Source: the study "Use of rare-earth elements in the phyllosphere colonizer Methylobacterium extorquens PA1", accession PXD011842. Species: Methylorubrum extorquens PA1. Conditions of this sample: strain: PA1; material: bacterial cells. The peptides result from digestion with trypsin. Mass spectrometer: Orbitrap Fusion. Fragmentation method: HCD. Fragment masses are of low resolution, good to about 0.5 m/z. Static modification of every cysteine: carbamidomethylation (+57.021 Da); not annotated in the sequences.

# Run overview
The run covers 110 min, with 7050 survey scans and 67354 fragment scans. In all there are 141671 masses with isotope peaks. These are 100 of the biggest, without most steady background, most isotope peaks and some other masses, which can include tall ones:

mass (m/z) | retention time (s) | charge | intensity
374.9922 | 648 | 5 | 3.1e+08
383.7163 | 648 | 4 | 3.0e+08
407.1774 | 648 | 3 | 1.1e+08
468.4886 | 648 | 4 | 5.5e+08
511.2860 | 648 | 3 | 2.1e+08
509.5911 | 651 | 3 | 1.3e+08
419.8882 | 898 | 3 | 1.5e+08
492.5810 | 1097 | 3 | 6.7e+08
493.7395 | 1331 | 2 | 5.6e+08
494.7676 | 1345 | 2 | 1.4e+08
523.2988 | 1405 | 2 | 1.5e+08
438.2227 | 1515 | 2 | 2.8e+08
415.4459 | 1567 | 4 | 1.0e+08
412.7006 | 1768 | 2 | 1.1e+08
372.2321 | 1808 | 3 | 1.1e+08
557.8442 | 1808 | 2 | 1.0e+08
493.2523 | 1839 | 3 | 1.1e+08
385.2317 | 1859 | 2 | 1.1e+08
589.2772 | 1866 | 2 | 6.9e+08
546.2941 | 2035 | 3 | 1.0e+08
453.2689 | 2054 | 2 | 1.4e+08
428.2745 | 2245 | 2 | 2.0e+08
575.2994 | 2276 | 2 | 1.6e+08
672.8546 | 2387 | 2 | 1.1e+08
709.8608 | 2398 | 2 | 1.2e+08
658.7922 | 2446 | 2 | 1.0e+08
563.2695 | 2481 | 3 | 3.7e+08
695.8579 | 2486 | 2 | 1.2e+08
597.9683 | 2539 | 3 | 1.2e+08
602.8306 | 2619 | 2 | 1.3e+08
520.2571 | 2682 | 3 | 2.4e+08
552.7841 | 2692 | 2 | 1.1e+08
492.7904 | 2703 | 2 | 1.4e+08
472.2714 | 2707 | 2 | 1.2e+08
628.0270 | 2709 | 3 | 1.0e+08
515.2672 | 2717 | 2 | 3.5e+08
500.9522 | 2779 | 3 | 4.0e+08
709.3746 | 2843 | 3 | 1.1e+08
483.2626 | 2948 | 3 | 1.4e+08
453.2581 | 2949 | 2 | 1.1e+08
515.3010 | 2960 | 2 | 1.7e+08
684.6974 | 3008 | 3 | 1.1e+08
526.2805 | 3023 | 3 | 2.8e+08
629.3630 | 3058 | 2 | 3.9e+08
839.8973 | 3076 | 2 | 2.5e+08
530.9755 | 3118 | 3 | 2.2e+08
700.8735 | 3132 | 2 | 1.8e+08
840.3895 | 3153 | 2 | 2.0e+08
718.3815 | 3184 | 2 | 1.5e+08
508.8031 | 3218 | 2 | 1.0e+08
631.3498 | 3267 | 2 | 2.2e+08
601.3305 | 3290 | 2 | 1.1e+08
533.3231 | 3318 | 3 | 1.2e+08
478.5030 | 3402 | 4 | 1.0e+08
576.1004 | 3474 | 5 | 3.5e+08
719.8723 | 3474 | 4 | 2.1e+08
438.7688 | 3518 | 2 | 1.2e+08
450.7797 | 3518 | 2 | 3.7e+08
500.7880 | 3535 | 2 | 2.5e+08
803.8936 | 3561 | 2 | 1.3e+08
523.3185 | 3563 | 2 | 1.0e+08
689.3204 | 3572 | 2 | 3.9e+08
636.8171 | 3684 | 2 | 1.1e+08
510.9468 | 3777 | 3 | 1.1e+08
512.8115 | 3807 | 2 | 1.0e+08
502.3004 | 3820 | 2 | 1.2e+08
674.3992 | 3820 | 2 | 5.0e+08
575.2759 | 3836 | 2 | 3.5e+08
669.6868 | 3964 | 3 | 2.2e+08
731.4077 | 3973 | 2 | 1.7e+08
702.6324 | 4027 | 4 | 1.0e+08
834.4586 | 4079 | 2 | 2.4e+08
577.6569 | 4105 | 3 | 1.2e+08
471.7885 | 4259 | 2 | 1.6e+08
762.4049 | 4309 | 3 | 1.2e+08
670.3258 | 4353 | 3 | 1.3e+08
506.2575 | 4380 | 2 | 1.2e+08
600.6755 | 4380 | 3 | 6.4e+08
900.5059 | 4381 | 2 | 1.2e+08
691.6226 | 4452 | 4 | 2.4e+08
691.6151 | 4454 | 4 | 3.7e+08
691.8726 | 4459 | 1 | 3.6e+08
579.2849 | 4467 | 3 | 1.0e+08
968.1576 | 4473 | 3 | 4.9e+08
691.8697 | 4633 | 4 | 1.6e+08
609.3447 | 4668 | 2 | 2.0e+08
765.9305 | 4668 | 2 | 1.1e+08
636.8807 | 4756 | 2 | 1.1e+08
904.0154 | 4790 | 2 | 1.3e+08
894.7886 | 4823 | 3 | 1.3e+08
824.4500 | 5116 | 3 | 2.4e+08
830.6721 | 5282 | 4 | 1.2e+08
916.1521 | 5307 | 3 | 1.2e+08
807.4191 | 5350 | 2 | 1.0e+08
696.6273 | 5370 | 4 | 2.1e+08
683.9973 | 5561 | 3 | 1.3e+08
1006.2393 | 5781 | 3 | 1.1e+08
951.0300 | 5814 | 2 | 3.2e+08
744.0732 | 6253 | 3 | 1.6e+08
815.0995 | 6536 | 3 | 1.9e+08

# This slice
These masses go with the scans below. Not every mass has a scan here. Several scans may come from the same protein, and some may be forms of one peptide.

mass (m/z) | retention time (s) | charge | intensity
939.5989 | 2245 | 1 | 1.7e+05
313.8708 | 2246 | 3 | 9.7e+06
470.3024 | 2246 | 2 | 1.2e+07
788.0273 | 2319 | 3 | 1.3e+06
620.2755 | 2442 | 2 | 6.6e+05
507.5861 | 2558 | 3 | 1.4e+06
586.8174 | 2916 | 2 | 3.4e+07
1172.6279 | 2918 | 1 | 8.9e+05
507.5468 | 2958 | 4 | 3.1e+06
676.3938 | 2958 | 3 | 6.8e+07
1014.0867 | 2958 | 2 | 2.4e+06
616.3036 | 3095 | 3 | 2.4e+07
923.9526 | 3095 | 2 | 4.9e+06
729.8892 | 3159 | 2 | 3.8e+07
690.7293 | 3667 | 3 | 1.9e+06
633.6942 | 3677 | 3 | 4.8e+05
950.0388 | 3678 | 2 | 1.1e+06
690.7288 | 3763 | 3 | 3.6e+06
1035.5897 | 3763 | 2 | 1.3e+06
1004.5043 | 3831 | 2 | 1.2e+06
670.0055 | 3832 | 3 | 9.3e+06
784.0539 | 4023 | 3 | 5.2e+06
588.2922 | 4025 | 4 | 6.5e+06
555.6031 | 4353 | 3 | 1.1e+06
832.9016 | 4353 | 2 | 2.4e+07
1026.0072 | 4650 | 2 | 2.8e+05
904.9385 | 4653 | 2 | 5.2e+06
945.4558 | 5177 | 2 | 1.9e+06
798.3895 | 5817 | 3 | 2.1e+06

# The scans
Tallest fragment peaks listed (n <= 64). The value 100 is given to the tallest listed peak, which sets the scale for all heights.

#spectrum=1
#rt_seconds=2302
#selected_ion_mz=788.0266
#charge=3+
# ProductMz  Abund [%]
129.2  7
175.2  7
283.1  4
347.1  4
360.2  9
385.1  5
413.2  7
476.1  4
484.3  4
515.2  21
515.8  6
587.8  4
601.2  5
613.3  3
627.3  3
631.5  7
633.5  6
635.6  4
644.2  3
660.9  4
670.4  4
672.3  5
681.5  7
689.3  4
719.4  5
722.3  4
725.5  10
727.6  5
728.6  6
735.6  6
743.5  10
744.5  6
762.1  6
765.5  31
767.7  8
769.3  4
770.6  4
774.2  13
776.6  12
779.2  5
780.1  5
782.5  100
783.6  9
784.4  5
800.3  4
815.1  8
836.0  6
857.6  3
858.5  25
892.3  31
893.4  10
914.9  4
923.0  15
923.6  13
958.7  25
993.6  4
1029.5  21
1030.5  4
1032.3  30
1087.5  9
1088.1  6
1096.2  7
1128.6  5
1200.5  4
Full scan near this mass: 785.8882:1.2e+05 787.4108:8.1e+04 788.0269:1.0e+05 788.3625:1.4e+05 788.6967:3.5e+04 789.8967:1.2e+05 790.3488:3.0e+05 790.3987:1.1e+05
What each peak is: -
Possible identities: no reliable match

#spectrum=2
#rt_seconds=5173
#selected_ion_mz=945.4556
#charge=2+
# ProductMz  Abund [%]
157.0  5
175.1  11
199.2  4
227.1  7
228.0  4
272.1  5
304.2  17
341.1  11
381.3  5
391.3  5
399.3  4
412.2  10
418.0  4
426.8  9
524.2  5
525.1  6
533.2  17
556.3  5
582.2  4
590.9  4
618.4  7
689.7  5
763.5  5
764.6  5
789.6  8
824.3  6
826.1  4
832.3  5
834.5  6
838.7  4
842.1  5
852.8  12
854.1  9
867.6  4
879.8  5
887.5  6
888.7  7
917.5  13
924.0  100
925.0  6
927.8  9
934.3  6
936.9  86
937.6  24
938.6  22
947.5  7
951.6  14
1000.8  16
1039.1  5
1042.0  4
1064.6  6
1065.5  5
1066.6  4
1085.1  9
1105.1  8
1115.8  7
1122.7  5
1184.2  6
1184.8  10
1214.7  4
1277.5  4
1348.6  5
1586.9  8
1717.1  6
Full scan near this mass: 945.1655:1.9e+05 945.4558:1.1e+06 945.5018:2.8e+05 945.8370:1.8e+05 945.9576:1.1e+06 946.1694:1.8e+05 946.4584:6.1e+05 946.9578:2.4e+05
What each peak is: y1 +R (175.1), y2 +E (304.2), y8++ (533.2), y15++ (888.7), b3 +[+43.0058]-ALL (341.1), b4 +A (412.2), b14 (1586.9), y1-H2O (157.0), y10-NH3 (1277.5), y11-NH3 (1348.6), b9-NH3 (937.6), prec-H2O++ (936.9)
Possible identities:
1. [+43.0058]-ALLAIANDESREMEER [fairly confident]

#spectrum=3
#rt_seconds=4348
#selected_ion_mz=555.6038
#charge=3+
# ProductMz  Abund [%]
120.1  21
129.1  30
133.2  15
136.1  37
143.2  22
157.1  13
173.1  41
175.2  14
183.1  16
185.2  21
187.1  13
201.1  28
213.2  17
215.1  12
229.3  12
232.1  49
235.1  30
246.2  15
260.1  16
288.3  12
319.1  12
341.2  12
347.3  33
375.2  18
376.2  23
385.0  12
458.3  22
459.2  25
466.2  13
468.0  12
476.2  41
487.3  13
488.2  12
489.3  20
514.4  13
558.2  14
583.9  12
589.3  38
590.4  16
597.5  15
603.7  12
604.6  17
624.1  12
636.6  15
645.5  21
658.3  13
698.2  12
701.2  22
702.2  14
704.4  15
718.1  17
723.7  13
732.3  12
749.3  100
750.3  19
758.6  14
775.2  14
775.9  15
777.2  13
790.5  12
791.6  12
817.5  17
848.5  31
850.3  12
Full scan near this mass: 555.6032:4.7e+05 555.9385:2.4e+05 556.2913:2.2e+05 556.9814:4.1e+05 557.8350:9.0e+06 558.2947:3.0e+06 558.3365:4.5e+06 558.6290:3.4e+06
What each peak is: y1 +R (175.2), y2 +G (232.1), y3 +D (347.3), y4 +E (476.2), y5 +L (589.3), y6 +C (749.3), y7 +V (848.5), b2 +SI (201.1), b6 (704.4), b7 +L (817.5), b2-H2O (183.1), a2 (173.1), y4-NH3 or b8++ (459.2), imm Y (136.1), y5 M+1 (590.4), y6 M+1 (750.3)
Possible identities:
1. SIQPDYLVCLEDGR [confident]

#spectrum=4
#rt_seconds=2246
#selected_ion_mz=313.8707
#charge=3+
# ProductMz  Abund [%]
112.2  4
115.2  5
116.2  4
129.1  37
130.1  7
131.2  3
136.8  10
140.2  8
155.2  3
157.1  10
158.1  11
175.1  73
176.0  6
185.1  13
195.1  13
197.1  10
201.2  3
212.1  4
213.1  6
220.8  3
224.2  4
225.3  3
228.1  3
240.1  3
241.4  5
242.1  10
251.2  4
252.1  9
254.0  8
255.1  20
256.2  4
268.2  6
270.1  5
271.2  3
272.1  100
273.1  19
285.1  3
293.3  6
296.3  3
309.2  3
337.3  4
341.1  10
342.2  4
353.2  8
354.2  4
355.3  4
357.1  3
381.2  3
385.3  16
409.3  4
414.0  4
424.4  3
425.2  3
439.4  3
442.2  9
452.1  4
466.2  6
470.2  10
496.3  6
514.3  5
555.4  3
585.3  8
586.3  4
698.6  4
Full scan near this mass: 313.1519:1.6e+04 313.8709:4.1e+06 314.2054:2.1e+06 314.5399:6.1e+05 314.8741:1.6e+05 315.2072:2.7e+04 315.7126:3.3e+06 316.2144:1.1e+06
What each peak is: y1 +R (175.1), y2 +P (272.1), y2++ (136.8), y3 +L (385.3), y4 +E (514.3), y5 +A (585.3), y5++ (293.3), b2 +LK (242.1), b5 +LAE (555.4), y1-H2O (157.1), y1-NH3 (158.1), y2-H2O (254.0), y2-NH3 (255.1), b3-H2O (337.3), y5 M+1 (586.3)
Possible identities:
1. LKLAELPR [confident]

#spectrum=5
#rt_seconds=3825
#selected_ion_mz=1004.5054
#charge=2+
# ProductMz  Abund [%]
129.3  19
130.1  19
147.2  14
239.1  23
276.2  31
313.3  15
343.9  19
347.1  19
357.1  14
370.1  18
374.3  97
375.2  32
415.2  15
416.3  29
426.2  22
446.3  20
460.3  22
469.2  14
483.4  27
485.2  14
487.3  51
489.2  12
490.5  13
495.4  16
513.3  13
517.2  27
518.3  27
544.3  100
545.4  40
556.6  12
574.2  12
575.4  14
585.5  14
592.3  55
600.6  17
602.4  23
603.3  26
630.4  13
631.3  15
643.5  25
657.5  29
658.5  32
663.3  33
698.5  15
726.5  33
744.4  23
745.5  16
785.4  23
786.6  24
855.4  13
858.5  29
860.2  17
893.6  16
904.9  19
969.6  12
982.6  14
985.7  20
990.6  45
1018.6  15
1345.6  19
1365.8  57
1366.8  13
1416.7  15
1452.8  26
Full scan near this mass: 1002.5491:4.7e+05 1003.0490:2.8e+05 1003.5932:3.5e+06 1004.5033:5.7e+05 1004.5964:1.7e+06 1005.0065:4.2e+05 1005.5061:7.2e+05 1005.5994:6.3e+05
What each peak is: y1 +K (147.2), y4 +NYA (495.4), y5 +P (592.3), y6 +A (663.3), y8 +MV (893.6), y9 +P (990.6), y12 +PDY (1365.8), y13 +S (1452.8), b5 (556.6), b6 +S (643.5), b8 +PD (855.4), b9 +Y (1018.6), b12 +PMV (1345.6), b13 +A (1416.7), y1-H2O (129.3), y5-NH3 (575.4), y7-H2O (744.4), b4-NH3 (426.2), a4 (415.2), y12 M+1 (1366.8)
Possible identities:
1. AKWGLSPDYPMVAPNYAK [confident]

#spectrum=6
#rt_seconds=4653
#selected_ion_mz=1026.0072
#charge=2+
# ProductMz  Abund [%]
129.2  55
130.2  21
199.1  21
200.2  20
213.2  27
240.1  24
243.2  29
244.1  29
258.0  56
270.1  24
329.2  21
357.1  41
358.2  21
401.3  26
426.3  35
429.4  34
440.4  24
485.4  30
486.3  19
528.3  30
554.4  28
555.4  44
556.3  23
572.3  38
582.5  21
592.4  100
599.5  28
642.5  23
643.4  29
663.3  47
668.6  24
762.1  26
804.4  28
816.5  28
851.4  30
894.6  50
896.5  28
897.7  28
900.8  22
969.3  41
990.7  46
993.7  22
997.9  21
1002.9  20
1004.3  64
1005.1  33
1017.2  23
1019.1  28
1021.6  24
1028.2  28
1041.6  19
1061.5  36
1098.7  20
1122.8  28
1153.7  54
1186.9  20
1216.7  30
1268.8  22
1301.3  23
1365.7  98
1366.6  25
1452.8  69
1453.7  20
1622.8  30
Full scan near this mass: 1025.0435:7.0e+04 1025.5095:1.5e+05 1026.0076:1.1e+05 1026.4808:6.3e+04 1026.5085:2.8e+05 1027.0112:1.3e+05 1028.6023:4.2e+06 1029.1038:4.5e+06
Against scan 5, the neutral mass is about 43.00 Da heavier. The peaks in common include scan 5's y5, y6, y9, y12 and y13. Shifted by that mass: that scan's b5 to 599.5, b9 to 1061.5.
What each peak is: y5 (592.4), y6 +A (663.3), y9 +PMV (990.7), y10 +Y (1153.7), y12 +PD (1365.7), y13 +S (1452.8), y15 +GL (1622.8), y17++ +KW (969.3), b2 +[+43.0058]-AK (243.2), b3 +W (429.4), b4 +G (486.3), b5 +L (599.5), b9 (1061.5), y1-H2O (129.2), b5-NH3 (582.5), a3 (401.3), prec-H2O++ (1017.2), y12 M+1 (1366.6), y13 M+1 (1453.7)
Possible identities:
1. [+43.0058]-AKWGLSPDYPMVAPNYAK [leaning]
2. AK[+43.0058]WGLSPDYPMVAPNYAK [doubtful]
The peaks do not settle the modification site.

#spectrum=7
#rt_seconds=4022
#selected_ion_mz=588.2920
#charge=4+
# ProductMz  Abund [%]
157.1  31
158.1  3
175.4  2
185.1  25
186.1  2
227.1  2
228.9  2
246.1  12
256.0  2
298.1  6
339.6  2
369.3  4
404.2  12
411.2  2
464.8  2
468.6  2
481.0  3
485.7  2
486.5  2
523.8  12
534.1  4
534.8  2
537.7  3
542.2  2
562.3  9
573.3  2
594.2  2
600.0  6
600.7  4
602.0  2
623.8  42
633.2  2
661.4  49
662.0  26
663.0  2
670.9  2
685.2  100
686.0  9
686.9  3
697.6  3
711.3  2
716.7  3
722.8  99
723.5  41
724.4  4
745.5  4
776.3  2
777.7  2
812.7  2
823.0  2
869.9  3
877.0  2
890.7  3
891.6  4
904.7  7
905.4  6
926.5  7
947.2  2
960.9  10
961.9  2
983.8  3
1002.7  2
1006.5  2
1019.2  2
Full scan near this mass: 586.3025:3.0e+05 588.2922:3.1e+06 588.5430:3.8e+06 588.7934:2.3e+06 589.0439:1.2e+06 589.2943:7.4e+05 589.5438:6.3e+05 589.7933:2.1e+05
What each peak is: y2 +AR (246.1), y5++ +RFE (339.6), y6++ +E (404.2), y12+++ (523.8), y13+++ +D (562.3), y15+++ +AN (623.8), y17+++ +AI (685.2), y18+++ +L (722.8), b2 +AL (185.1), b3 +L (298.1), b4 +A (369.3), a2 or y1-H2O (157.1), y16+++ or y5-NH3 (661.4)
Possible identities:
1. ALLAIANDESREMEERFEAR [confident]

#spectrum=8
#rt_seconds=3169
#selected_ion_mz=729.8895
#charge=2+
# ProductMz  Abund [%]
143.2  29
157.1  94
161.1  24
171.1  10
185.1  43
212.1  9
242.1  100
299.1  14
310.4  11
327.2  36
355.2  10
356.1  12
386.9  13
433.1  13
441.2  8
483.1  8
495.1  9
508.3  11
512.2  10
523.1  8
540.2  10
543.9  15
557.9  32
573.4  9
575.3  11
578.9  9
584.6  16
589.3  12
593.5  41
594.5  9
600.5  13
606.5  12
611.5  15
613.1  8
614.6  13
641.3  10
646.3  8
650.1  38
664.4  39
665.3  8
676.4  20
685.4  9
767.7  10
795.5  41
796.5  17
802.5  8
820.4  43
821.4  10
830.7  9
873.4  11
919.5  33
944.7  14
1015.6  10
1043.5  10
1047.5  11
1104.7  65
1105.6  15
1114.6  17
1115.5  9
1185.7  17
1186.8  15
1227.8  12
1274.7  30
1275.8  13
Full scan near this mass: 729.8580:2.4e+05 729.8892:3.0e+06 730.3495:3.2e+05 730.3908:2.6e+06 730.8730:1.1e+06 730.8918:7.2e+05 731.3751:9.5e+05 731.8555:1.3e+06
What each peak is: y2 +AA (161.1), y7 (664.4), y8 +R (820.4), y9 +V (919.5), y10 +Q (1047.5), y11 +G (1104.7), y13 +GL (1274.7), b2 +AI (185.1), b3 +G (242.1), b4 +L (355.2), b6 +GQ (540.2), b8 +VR (795.5), b12 (1227.8), b13++ +A (650.1), y2-H2O (143.2), y7-H2O (646.3), y8-H2O (802.5), b6-NH3 (523.1), a2 (157.1), a4 (327.2), a6 (512.2), b14++ or y14-H2O++ (685.4), y7 M+1 (665.3), b8 M+1 (796.5), y8 M+1 (821.4), y11 M+1 (1105.6), y13 M+1 (1275.8)
Possible identities:
1. AIGLGQVRPGYDAAA [confident]

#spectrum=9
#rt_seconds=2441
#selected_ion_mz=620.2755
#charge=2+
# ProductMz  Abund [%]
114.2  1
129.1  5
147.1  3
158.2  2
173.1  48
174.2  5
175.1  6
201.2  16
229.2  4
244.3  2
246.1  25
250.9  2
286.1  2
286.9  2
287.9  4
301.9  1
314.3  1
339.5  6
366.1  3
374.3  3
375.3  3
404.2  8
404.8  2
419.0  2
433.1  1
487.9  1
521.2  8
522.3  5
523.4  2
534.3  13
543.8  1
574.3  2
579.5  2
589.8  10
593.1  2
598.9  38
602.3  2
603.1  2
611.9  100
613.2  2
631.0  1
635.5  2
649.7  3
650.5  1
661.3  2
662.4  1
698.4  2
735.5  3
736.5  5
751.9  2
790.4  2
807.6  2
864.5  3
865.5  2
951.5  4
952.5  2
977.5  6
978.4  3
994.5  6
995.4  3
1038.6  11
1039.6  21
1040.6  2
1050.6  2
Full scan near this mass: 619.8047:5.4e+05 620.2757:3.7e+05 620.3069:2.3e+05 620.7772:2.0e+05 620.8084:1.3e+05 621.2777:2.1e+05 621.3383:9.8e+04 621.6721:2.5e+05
What each peak is: y1 +R (175.1), y2 +A (246.1), y3 +E (375.3), y6 +ERF (807.6), y6++ (404.2), b1 +[+43.0058]-E (173.1), b7 (994.5), y2-NH3 (229.2), y5-NH3 (661.3), b2-H2O (286.1), b7-NH3 (977.5), y8++ or a4 (534.3), b7-NH3 M+1 (978.4), b7 M+1 (995.4)
Possible identities:
1. [+43.0058]-EMEERFEAR [fairly confident]

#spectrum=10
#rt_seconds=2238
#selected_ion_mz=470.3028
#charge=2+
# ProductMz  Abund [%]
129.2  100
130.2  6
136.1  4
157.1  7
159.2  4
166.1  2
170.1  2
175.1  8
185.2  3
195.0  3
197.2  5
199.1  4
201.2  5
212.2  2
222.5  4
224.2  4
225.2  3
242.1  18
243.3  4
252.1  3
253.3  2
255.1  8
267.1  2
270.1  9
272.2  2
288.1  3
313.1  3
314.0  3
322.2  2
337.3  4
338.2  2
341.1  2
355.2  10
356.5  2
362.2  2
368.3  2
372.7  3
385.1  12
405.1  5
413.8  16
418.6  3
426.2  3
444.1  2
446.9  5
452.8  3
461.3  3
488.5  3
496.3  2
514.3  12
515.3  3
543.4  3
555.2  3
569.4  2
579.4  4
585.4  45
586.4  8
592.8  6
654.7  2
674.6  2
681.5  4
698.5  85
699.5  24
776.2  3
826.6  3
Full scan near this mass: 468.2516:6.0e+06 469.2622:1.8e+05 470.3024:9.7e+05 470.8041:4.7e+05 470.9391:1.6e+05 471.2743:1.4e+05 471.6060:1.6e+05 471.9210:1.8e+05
Same neutral mass as scan 4, in a different charge state and at about the same time. The peaks in common include that scan's b2, y1, y2, y3, y4 and y5.
What each peak is: y1 +R (175.1), y2 +P (272.2), y3 +L (385.1), y4 +E (514.3), y5 +A (585.4), y6 +L (698.5), y7 +K (826.6), y7++ (413.8), b2 +LK (242.1), b3 +L (355.2), b4 +A (426.2), y1-H2O (157.1), y2-NH3 (255.1), y4-H2O (496.3), b2-H2O (224.2), b3-H2O (337.3), y4 M+1 (515.3), y5 M+1 (586.4), y6 M+1 (699.5)
Possible identities:
1. LKLAELPR [confident]

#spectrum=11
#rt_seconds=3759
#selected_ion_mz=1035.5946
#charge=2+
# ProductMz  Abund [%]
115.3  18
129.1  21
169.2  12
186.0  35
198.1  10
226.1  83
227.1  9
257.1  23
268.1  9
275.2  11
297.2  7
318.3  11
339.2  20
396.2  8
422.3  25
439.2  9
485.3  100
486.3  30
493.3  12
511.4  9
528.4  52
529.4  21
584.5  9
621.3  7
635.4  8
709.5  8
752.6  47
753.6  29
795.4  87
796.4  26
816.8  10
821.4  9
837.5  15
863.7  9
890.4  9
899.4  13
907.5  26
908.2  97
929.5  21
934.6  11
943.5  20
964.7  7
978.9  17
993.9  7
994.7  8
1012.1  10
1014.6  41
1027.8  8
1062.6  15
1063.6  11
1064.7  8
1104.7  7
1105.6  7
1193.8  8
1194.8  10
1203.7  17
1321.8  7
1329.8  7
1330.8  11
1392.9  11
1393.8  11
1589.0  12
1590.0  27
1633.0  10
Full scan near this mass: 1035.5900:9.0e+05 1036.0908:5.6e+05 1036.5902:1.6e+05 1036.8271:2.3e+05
What each peak is: -
Possible identities: unassigned

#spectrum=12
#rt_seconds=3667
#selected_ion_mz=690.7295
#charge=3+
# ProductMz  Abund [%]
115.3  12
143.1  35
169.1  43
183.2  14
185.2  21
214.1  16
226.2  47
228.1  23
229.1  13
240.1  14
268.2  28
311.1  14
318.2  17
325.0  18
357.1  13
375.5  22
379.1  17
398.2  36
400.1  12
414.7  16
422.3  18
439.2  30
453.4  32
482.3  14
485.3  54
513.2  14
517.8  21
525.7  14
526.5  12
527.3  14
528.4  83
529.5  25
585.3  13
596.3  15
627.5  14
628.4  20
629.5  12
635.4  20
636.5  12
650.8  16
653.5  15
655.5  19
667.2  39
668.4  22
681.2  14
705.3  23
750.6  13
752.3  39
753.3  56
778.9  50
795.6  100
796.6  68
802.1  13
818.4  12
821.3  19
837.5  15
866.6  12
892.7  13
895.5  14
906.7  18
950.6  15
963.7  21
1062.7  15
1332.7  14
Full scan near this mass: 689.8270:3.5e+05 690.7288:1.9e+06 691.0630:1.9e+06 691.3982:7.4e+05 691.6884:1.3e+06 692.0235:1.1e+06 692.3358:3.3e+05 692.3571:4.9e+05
What each peak is: y2 +K[+43.0058]K (318.2), y4 +PI (528.4), y5 +V (627.5), y7 +PA (795.6), y7++ (398.2), y19+++ (667.2), b2 +AA (143.1), b3 +A (214.1), b4 +P (311.1), b5 +Q (439.2), b7 +PV (635.4), b10++ +AQE (482.3), b11++ +A (517.8), b5-NH3 (422.3), y4 M+1 (529.5)
Possible identities:
1. AAAPQPVAQEALQPAVPIK[+43.0058]K [leaning]
2. AAAPQPVAQEALQPAVPIKK[+43.0058] [doubtful]
The peaks do not settle the modification site.

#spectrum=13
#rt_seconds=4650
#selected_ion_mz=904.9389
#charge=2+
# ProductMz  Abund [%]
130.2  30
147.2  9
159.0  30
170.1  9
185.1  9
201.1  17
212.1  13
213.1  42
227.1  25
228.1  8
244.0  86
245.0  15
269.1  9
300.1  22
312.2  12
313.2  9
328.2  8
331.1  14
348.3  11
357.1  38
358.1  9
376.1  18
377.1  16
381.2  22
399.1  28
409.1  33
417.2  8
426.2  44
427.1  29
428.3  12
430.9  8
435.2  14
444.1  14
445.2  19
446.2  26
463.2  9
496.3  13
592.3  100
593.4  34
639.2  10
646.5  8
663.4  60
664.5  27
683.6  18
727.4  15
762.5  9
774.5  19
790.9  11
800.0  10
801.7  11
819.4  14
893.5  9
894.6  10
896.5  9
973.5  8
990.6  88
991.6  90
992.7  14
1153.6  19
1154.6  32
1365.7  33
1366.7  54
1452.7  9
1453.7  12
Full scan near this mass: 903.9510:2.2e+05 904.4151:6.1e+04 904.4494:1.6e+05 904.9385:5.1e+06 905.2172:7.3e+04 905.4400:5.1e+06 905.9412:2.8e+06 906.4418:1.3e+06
Against scan 5, the neutral mass is about 199.13 Da lighter. Recurring here: scan 5's y1, y5, y6, y8, y9, y12 and y13. Moved by the same mass: that scan's b5 to 357.1 (b3 here), b6 to 444.1 (b4 here), b9 to 819.4 (b7 here).
What each peak is: y1 +K (147.2), y3 +YA (381.2), y5 +PN (592.3), y6 +A (663.4), y7 +V (762.5), y8 +M (893.5), y9 +P (990.6), y10 +Y (1153.6), y12 +PD (1365.7), y12++ (683.6), y13 +S (1452.7), b2 +WG (244.0), b3 +L (357.1), b4 +S (444.1), b7 +PDY (819.4), y1-NH3 (130.2), y2-NH3 (201.1), y9-NH3 (973.5), y14-H2O++ (774.5), b2-NH3 (227.1), b4-H2O (426.2), b3 M+1 (358.1), y5 M+1 (593.4), y6 M+1 (664.5)
Possible identities:
1. WGLSPDYPMVAPNYAK [confident]

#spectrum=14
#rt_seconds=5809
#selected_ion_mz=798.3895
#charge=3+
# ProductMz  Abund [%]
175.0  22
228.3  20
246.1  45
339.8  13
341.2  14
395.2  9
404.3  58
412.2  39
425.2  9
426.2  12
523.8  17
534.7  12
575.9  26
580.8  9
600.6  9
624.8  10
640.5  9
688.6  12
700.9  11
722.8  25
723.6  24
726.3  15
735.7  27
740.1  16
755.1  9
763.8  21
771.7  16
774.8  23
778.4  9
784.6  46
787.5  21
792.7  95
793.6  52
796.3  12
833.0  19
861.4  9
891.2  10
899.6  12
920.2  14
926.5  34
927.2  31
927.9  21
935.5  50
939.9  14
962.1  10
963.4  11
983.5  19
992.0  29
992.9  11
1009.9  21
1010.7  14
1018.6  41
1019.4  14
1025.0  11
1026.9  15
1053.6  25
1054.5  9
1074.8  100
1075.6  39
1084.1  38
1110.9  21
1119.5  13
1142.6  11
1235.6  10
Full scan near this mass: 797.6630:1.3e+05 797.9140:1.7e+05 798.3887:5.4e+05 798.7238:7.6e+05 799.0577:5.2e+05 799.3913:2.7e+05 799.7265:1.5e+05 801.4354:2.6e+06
Compared with scan 7, the neutral mass is about 43.01 Da heavier. The peaks in common include scan 7's y2, y5++, y6++, y12+++ and y18+++. Shifted by that mass: scan 7's b3 to 341.2, b4 to 412.2.
What each peak is: y1 +R (175.0), y2 +A (246.1), y5++ +RFE (339.8), y6++ +E (404.3), y12+++ (523.8), y14++ +ND (899.6), y17++ +AIA (1026.9), y18+++ +L (722.8), b3 +[+43.0058]-ALL (341.2), b4 +A (412.2), b16+++ (624.8), b17++ +F (1009.9), b18++ +E (1074.8), prec-H2O+++ (792.7)
Possible identities:
1. [+43.0058]-ALLAIANDESREMEERFEAR [leaning]

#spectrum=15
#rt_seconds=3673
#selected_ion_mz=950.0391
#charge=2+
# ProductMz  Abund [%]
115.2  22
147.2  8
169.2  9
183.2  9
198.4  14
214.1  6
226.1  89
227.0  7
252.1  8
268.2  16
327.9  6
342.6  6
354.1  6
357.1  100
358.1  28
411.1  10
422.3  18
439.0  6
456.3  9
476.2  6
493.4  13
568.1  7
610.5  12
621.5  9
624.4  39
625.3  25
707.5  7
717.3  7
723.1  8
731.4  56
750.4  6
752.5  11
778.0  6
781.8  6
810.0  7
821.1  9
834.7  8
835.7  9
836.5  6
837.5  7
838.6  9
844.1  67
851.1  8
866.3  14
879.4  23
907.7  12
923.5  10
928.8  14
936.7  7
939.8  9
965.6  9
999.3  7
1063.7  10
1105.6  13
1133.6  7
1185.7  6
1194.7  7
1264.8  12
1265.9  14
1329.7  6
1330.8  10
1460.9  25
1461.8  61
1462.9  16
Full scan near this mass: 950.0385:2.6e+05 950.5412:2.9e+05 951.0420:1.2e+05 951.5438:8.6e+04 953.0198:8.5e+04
What each peak is: y1 +K (147.2), y3 +PI (357.1), y4 +V (456.3), y6 +PA (624.4), y7 +Q (752.5), y9 +AL (936.7), y12 +AQE (1264.8), y14 +PV (1460.9), y14++ (731.4), y17++ +APQ (879.4), b3 +AAA (214.1), b5 +PQ (439.0), b5-NH3 (422.3), a2 (115.2), a5 (411.1), y16-H2O++ or b9 (834.7), y3 M+1 (358.1)
Possible identities:
1. AAAPQPVAQEALQPAVPIK [confident]

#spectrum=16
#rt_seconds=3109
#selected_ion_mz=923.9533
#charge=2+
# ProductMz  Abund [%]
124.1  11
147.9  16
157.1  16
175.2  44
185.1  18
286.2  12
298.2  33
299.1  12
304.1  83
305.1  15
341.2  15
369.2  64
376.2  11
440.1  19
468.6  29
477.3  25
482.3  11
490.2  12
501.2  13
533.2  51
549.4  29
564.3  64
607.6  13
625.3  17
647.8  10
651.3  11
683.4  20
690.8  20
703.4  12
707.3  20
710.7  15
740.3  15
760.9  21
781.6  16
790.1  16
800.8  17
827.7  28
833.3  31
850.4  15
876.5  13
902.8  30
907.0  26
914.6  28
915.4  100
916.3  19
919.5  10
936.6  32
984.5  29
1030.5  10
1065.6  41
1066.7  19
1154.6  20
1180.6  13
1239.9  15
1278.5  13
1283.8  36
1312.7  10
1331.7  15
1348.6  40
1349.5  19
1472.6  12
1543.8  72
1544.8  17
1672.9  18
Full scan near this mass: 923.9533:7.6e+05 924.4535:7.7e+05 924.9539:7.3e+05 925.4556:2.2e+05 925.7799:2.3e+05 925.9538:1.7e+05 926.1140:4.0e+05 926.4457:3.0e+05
Compared with scan 2, this peptide measures about 43.00 Da lighter. Shared peaks include that scan's y1, y2 and y8++. Shifted by that mass: that scan's b3 to 298.2, b4 to 369.2, b14 to 1543.8.
What each peak is: y1 +R (175.2), y2 +E (304.1), y4 +ME (564.3), y7 +SRE (936.6), y8 +E (1065.6), y8++ (533.2), y9 +D (1180.6), y10++ +N (647.8), y11++ +A (683.4), b2 +AL (185.1), b3 +L (298.2), b4 +A (369.2), b5 +I (482.3), b11 (1154.6), b12 +E (1283.8), b14 +ME (1543.8), b15 +E (1672.9), y2-H2O (286.2), y7-NH3 (919.5), y11-NH3 (1348.6), a4 (341.2), a2 or y1-H2O (157.1), prec-H2O++ (915.4), y8 M+1 (1066.7), y11-NH3 M+1 (1349.5), b14 M+1 (1544.8)
Possible identities:
1. ALLAIANDESREMEER [confident]

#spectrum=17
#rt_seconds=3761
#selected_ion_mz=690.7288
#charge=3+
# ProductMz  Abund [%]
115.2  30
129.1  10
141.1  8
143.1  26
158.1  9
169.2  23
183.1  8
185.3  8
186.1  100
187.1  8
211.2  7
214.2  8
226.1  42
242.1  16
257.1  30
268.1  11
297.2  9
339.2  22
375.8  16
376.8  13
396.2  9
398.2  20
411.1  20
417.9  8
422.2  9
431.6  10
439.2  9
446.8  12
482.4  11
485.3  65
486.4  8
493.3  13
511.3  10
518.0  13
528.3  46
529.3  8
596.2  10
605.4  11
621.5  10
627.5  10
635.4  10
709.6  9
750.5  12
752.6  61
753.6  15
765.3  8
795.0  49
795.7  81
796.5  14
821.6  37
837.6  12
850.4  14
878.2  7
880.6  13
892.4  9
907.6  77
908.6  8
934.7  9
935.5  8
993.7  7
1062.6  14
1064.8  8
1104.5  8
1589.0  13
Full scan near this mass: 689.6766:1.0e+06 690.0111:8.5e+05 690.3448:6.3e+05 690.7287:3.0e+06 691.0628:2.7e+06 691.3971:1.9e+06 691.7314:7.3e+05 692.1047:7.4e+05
What each peak is: y4 (485.3), y7 +PAV (752.6), y8 +Q (880.6), y9 +L (993.7), y10 +A (1064.8), y15 (1589.0), y15++ (795.0), y17++ +PQ (907.6), y17+++ (605.4), b2 +[+43.0058]-AA (186.1), b3 +A (257.1), b9++ (439.2), b12++ +EAL (596.2), a2 (158.1), y1-H2O or b3++ (129.1), y4 M+1 (486.4), y7 M+1 (753.6)
Possible identities:
1. [+43.0058]-AAAPQPVAQEALQPAVPIKK [doubtful]

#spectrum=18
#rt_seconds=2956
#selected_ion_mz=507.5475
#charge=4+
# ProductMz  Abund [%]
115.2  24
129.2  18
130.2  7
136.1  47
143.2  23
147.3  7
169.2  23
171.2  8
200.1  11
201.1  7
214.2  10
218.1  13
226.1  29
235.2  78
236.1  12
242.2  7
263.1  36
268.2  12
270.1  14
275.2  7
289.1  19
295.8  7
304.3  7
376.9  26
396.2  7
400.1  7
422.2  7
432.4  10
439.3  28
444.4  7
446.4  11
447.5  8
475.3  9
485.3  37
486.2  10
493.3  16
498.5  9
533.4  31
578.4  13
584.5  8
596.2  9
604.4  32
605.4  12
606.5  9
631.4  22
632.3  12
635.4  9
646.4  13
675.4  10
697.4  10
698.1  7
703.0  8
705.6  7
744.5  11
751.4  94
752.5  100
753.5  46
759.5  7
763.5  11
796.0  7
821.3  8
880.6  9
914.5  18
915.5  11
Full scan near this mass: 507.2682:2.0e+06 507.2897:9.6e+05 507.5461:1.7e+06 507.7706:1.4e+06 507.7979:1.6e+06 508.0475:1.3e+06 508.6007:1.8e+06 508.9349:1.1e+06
Compared with scan 15, this peptide measures about 128.10 Da heavier. The peaks in common include scan 15's b3, b5 and y1. Shifted by that mass: that scan's y3 to 485.3 (y4 here), y4 to 584.5 (y5 here), y6 to 752.5 (y7 here), y7 to 880.6 (y8 here).
What each peak is: y1 +K (147.3), y2 +K (275.2), y4 +PI (485.3), y5 +V (584.5), y7 +PA (752.5), y7++ (376.9), y8 +Q (880.6), y13++ (697.4), b2 +AA (143.2), b3 +A (214.2), b5 +PQ (439.3), b7 +PV (635.4), b5-NH3 (422.2), a2 (115.2), y4 M+1 (486.2), y7 M+1 (753.5)
Possible identities:
1. AAAPQPVAQEALQPAVPIKK [confident]

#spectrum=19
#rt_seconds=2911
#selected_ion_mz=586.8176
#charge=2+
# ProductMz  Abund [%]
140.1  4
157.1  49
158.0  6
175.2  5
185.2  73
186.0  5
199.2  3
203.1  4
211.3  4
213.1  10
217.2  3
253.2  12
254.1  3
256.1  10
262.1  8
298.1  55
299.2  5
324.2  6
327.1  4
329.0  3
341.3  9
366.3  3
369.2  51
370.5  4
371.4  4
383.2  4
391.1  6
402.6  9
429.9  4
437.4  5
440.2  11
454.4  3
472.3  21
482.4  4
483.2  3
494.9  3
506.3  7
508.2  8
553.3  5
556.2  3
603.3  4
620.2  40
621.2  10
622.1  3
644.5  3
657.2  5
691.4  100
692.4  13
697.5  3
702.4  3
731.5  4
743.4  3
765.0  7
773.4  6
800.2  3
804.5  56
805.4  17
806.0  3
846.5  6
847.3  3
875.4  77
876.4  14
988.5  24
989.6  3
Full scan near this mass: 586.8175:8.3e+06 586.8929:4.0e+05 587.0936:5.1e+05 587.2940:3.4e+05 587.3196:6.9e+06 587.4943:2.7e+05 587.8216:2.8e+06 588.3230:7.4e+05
Against scan 16, the neutral mass is about 674.27 Da lighter. Recurring here: that scan's b2, b3, b4, b5 and y1. Shifted by that mass: scan 16's y7 to 262.1 (y2 here), y8 to 391.1 (y3 here), y9 to 506.3 (y4 here).
What each peak is: y1 +R (175.2), y2 +S (262.1), y3 +E (391.1), y4 +D (506.3), y5 +N (620.2), y6 +A (691.4), y7 +I (804.5), y7++ (402.6), y8 +A (875.4), y9 +L (988.5), b2 +AL (185.2), b3 +L (298.1), b4 +A (369.2), b5 +I (482.4), b6 +A (553.3), y5-NH3 (603.3), a4 (341.3), a2 or y1-H2O (157.1), y5 M+1 (621.2), y6 M+1 (692.4), y7 M+1 (805.4), y8 M+1 (876.4), y9 M+1 (989.6)
Possible identities:
1. ALLAIANDESR [confident]

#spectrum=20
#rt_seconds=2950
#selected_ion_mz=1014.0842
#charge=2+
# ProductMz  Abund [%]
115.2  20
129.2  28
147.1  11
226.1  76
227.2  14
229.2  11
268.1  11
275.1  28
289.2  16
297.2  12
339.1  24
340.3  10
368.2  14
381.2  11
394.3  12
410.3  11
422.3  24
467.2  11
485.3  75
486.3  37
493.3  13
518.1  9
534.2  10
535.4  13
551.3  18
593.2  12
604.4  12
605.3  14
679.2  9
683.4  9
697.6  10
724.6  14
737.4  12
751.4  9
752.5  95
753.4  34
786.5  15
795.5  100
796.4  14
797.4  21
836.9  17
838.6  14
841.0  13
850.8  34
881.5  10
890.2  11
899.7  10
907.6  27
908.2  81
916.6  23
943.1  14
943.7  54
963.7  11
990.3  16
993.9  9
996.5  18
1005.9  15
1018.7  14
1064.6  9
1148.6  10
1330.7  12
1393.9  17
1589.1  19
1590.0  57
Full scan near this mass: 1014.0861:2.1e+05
Same neutral mass as scan 18, at another charge and at about the same time. Recurring here: scan 18's y1, y2, y4 and y7.
What each peak is: y1 +K (147.1), y2 +K (275.1), y4 +PI (485.3), y7 +PAV (752.5), y10 +ALQ (1064.6), y15 (1589.1), y15++ (795.5), y17++ +PQ (907.6), y18++ +A (943.1), b10 (963.7), y4-H2O (467.2), b5-NH3 (422.3), b6-H2O (518.1), a2 (115.2), prec-NH3++ (1005.9), y7 M+1 (753.4)
Possible identities:
1. AAAPQPVAQEALQPAVPIKK [fairly confident]

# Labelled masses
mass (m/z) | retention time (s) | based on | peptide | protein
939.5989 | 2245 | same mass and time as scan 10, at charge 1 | LKLAELPR | rpsN
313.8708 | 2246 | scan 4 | LKLAELPR | rpsN
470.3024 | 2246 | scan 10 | LKLAELPR | rpsN
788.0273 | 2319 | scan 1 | unlabelled | -
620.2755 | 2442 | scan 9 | [+43.0058]-EMEERFEAR | rpsN
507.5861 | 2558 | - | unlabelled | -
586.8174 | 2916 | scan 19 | ALLAIANDESR | rpsN
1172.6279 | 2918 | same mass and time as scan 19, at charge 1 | ALLAIANDESR | rpsN
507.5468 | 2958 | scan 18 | AAAPQPVAQEALQPAVPIKK | mucR
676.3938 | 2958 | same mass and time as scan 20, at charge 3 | AAAPQPVAQEALQPAVPIKK | mucR
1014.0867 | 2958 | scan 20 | AAAPQPVAQEALQPAVPIKK | mucR
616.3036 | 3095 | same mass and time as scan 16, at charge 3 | ALLAIANDESREMEER | rpsN
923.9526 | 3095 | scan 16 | ALLAIANDESREMEER | rpsN
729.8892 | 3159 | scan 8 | AIGLGQVRPGYDAAA | mucR
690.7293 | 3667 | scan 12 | AAAPQPVAQEALQPAVPIK[+43.0058]K (site uncertain) | mucR
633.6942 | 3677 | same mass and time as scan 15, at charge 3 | AAAPQPVAQEALQPAVPIK | mucR
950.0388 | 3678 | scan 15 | AAAPQPVAQEALQPAVPIK | mucR
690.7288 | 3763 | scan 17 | [+43.0058]-AAAPQPVAQEALQPAVPIKK (only a guess) | mucR, if the peptide is right
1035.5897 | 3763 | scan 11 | unlabelled | -
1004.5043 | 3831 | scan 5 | AKWGLSPDYPMVAPNYAK | mucR
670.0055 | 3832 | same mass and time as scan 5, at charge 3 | AKWGLSPDYPMVAPNYAK | mucR
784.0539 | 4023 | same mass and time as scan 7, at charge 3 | ALLAIANDESREMEERFEAR | rpsN
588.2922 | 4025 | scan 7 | ALLAIANDESREMEERFEAR | rpsN
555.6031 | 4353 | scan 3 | SIQPDYLVCLEDGR | mucR
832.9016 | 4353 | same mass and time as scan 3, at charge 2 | SIQPDYLVCLEDGR | mucR
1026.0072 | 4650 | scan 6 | [+43.0058]-AKWGLSPDYPMVAPNYAK (site uncertain) | mucR
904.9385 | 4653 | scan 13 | WGLSPDYPMVAPNYAK | mucR
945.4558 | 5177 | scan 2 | [+43.0058]-ALLAIANDESREMEER | rpsN
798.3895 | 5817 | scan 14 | [+43.0058]-ALLAIANDESREMEERFEAR (uncertain) | rpsN, if the peptide is right

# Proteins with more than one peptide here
- Scans 2, 4, 7, 9, 10, 16 and 19: 5 peptides of Small ribosomal subunit protein uS14 (rpsN, A9W4S7, Methylorubrum extorquens). These scans cover residues 26-53 of its 101 residues. Scan 14 may belong here too.
- Scans 3, 5, 6, 8, 12, 13, 15, 18 and 20: 6 peptides of Transcriptional regulatory protein mucR (mucR, A0A2N9AZ28, Methylorubrum extorquens). These scans cover residues 60-93, 115-132 and 140-154 of its 154 residues. Scan 17 may belong here too.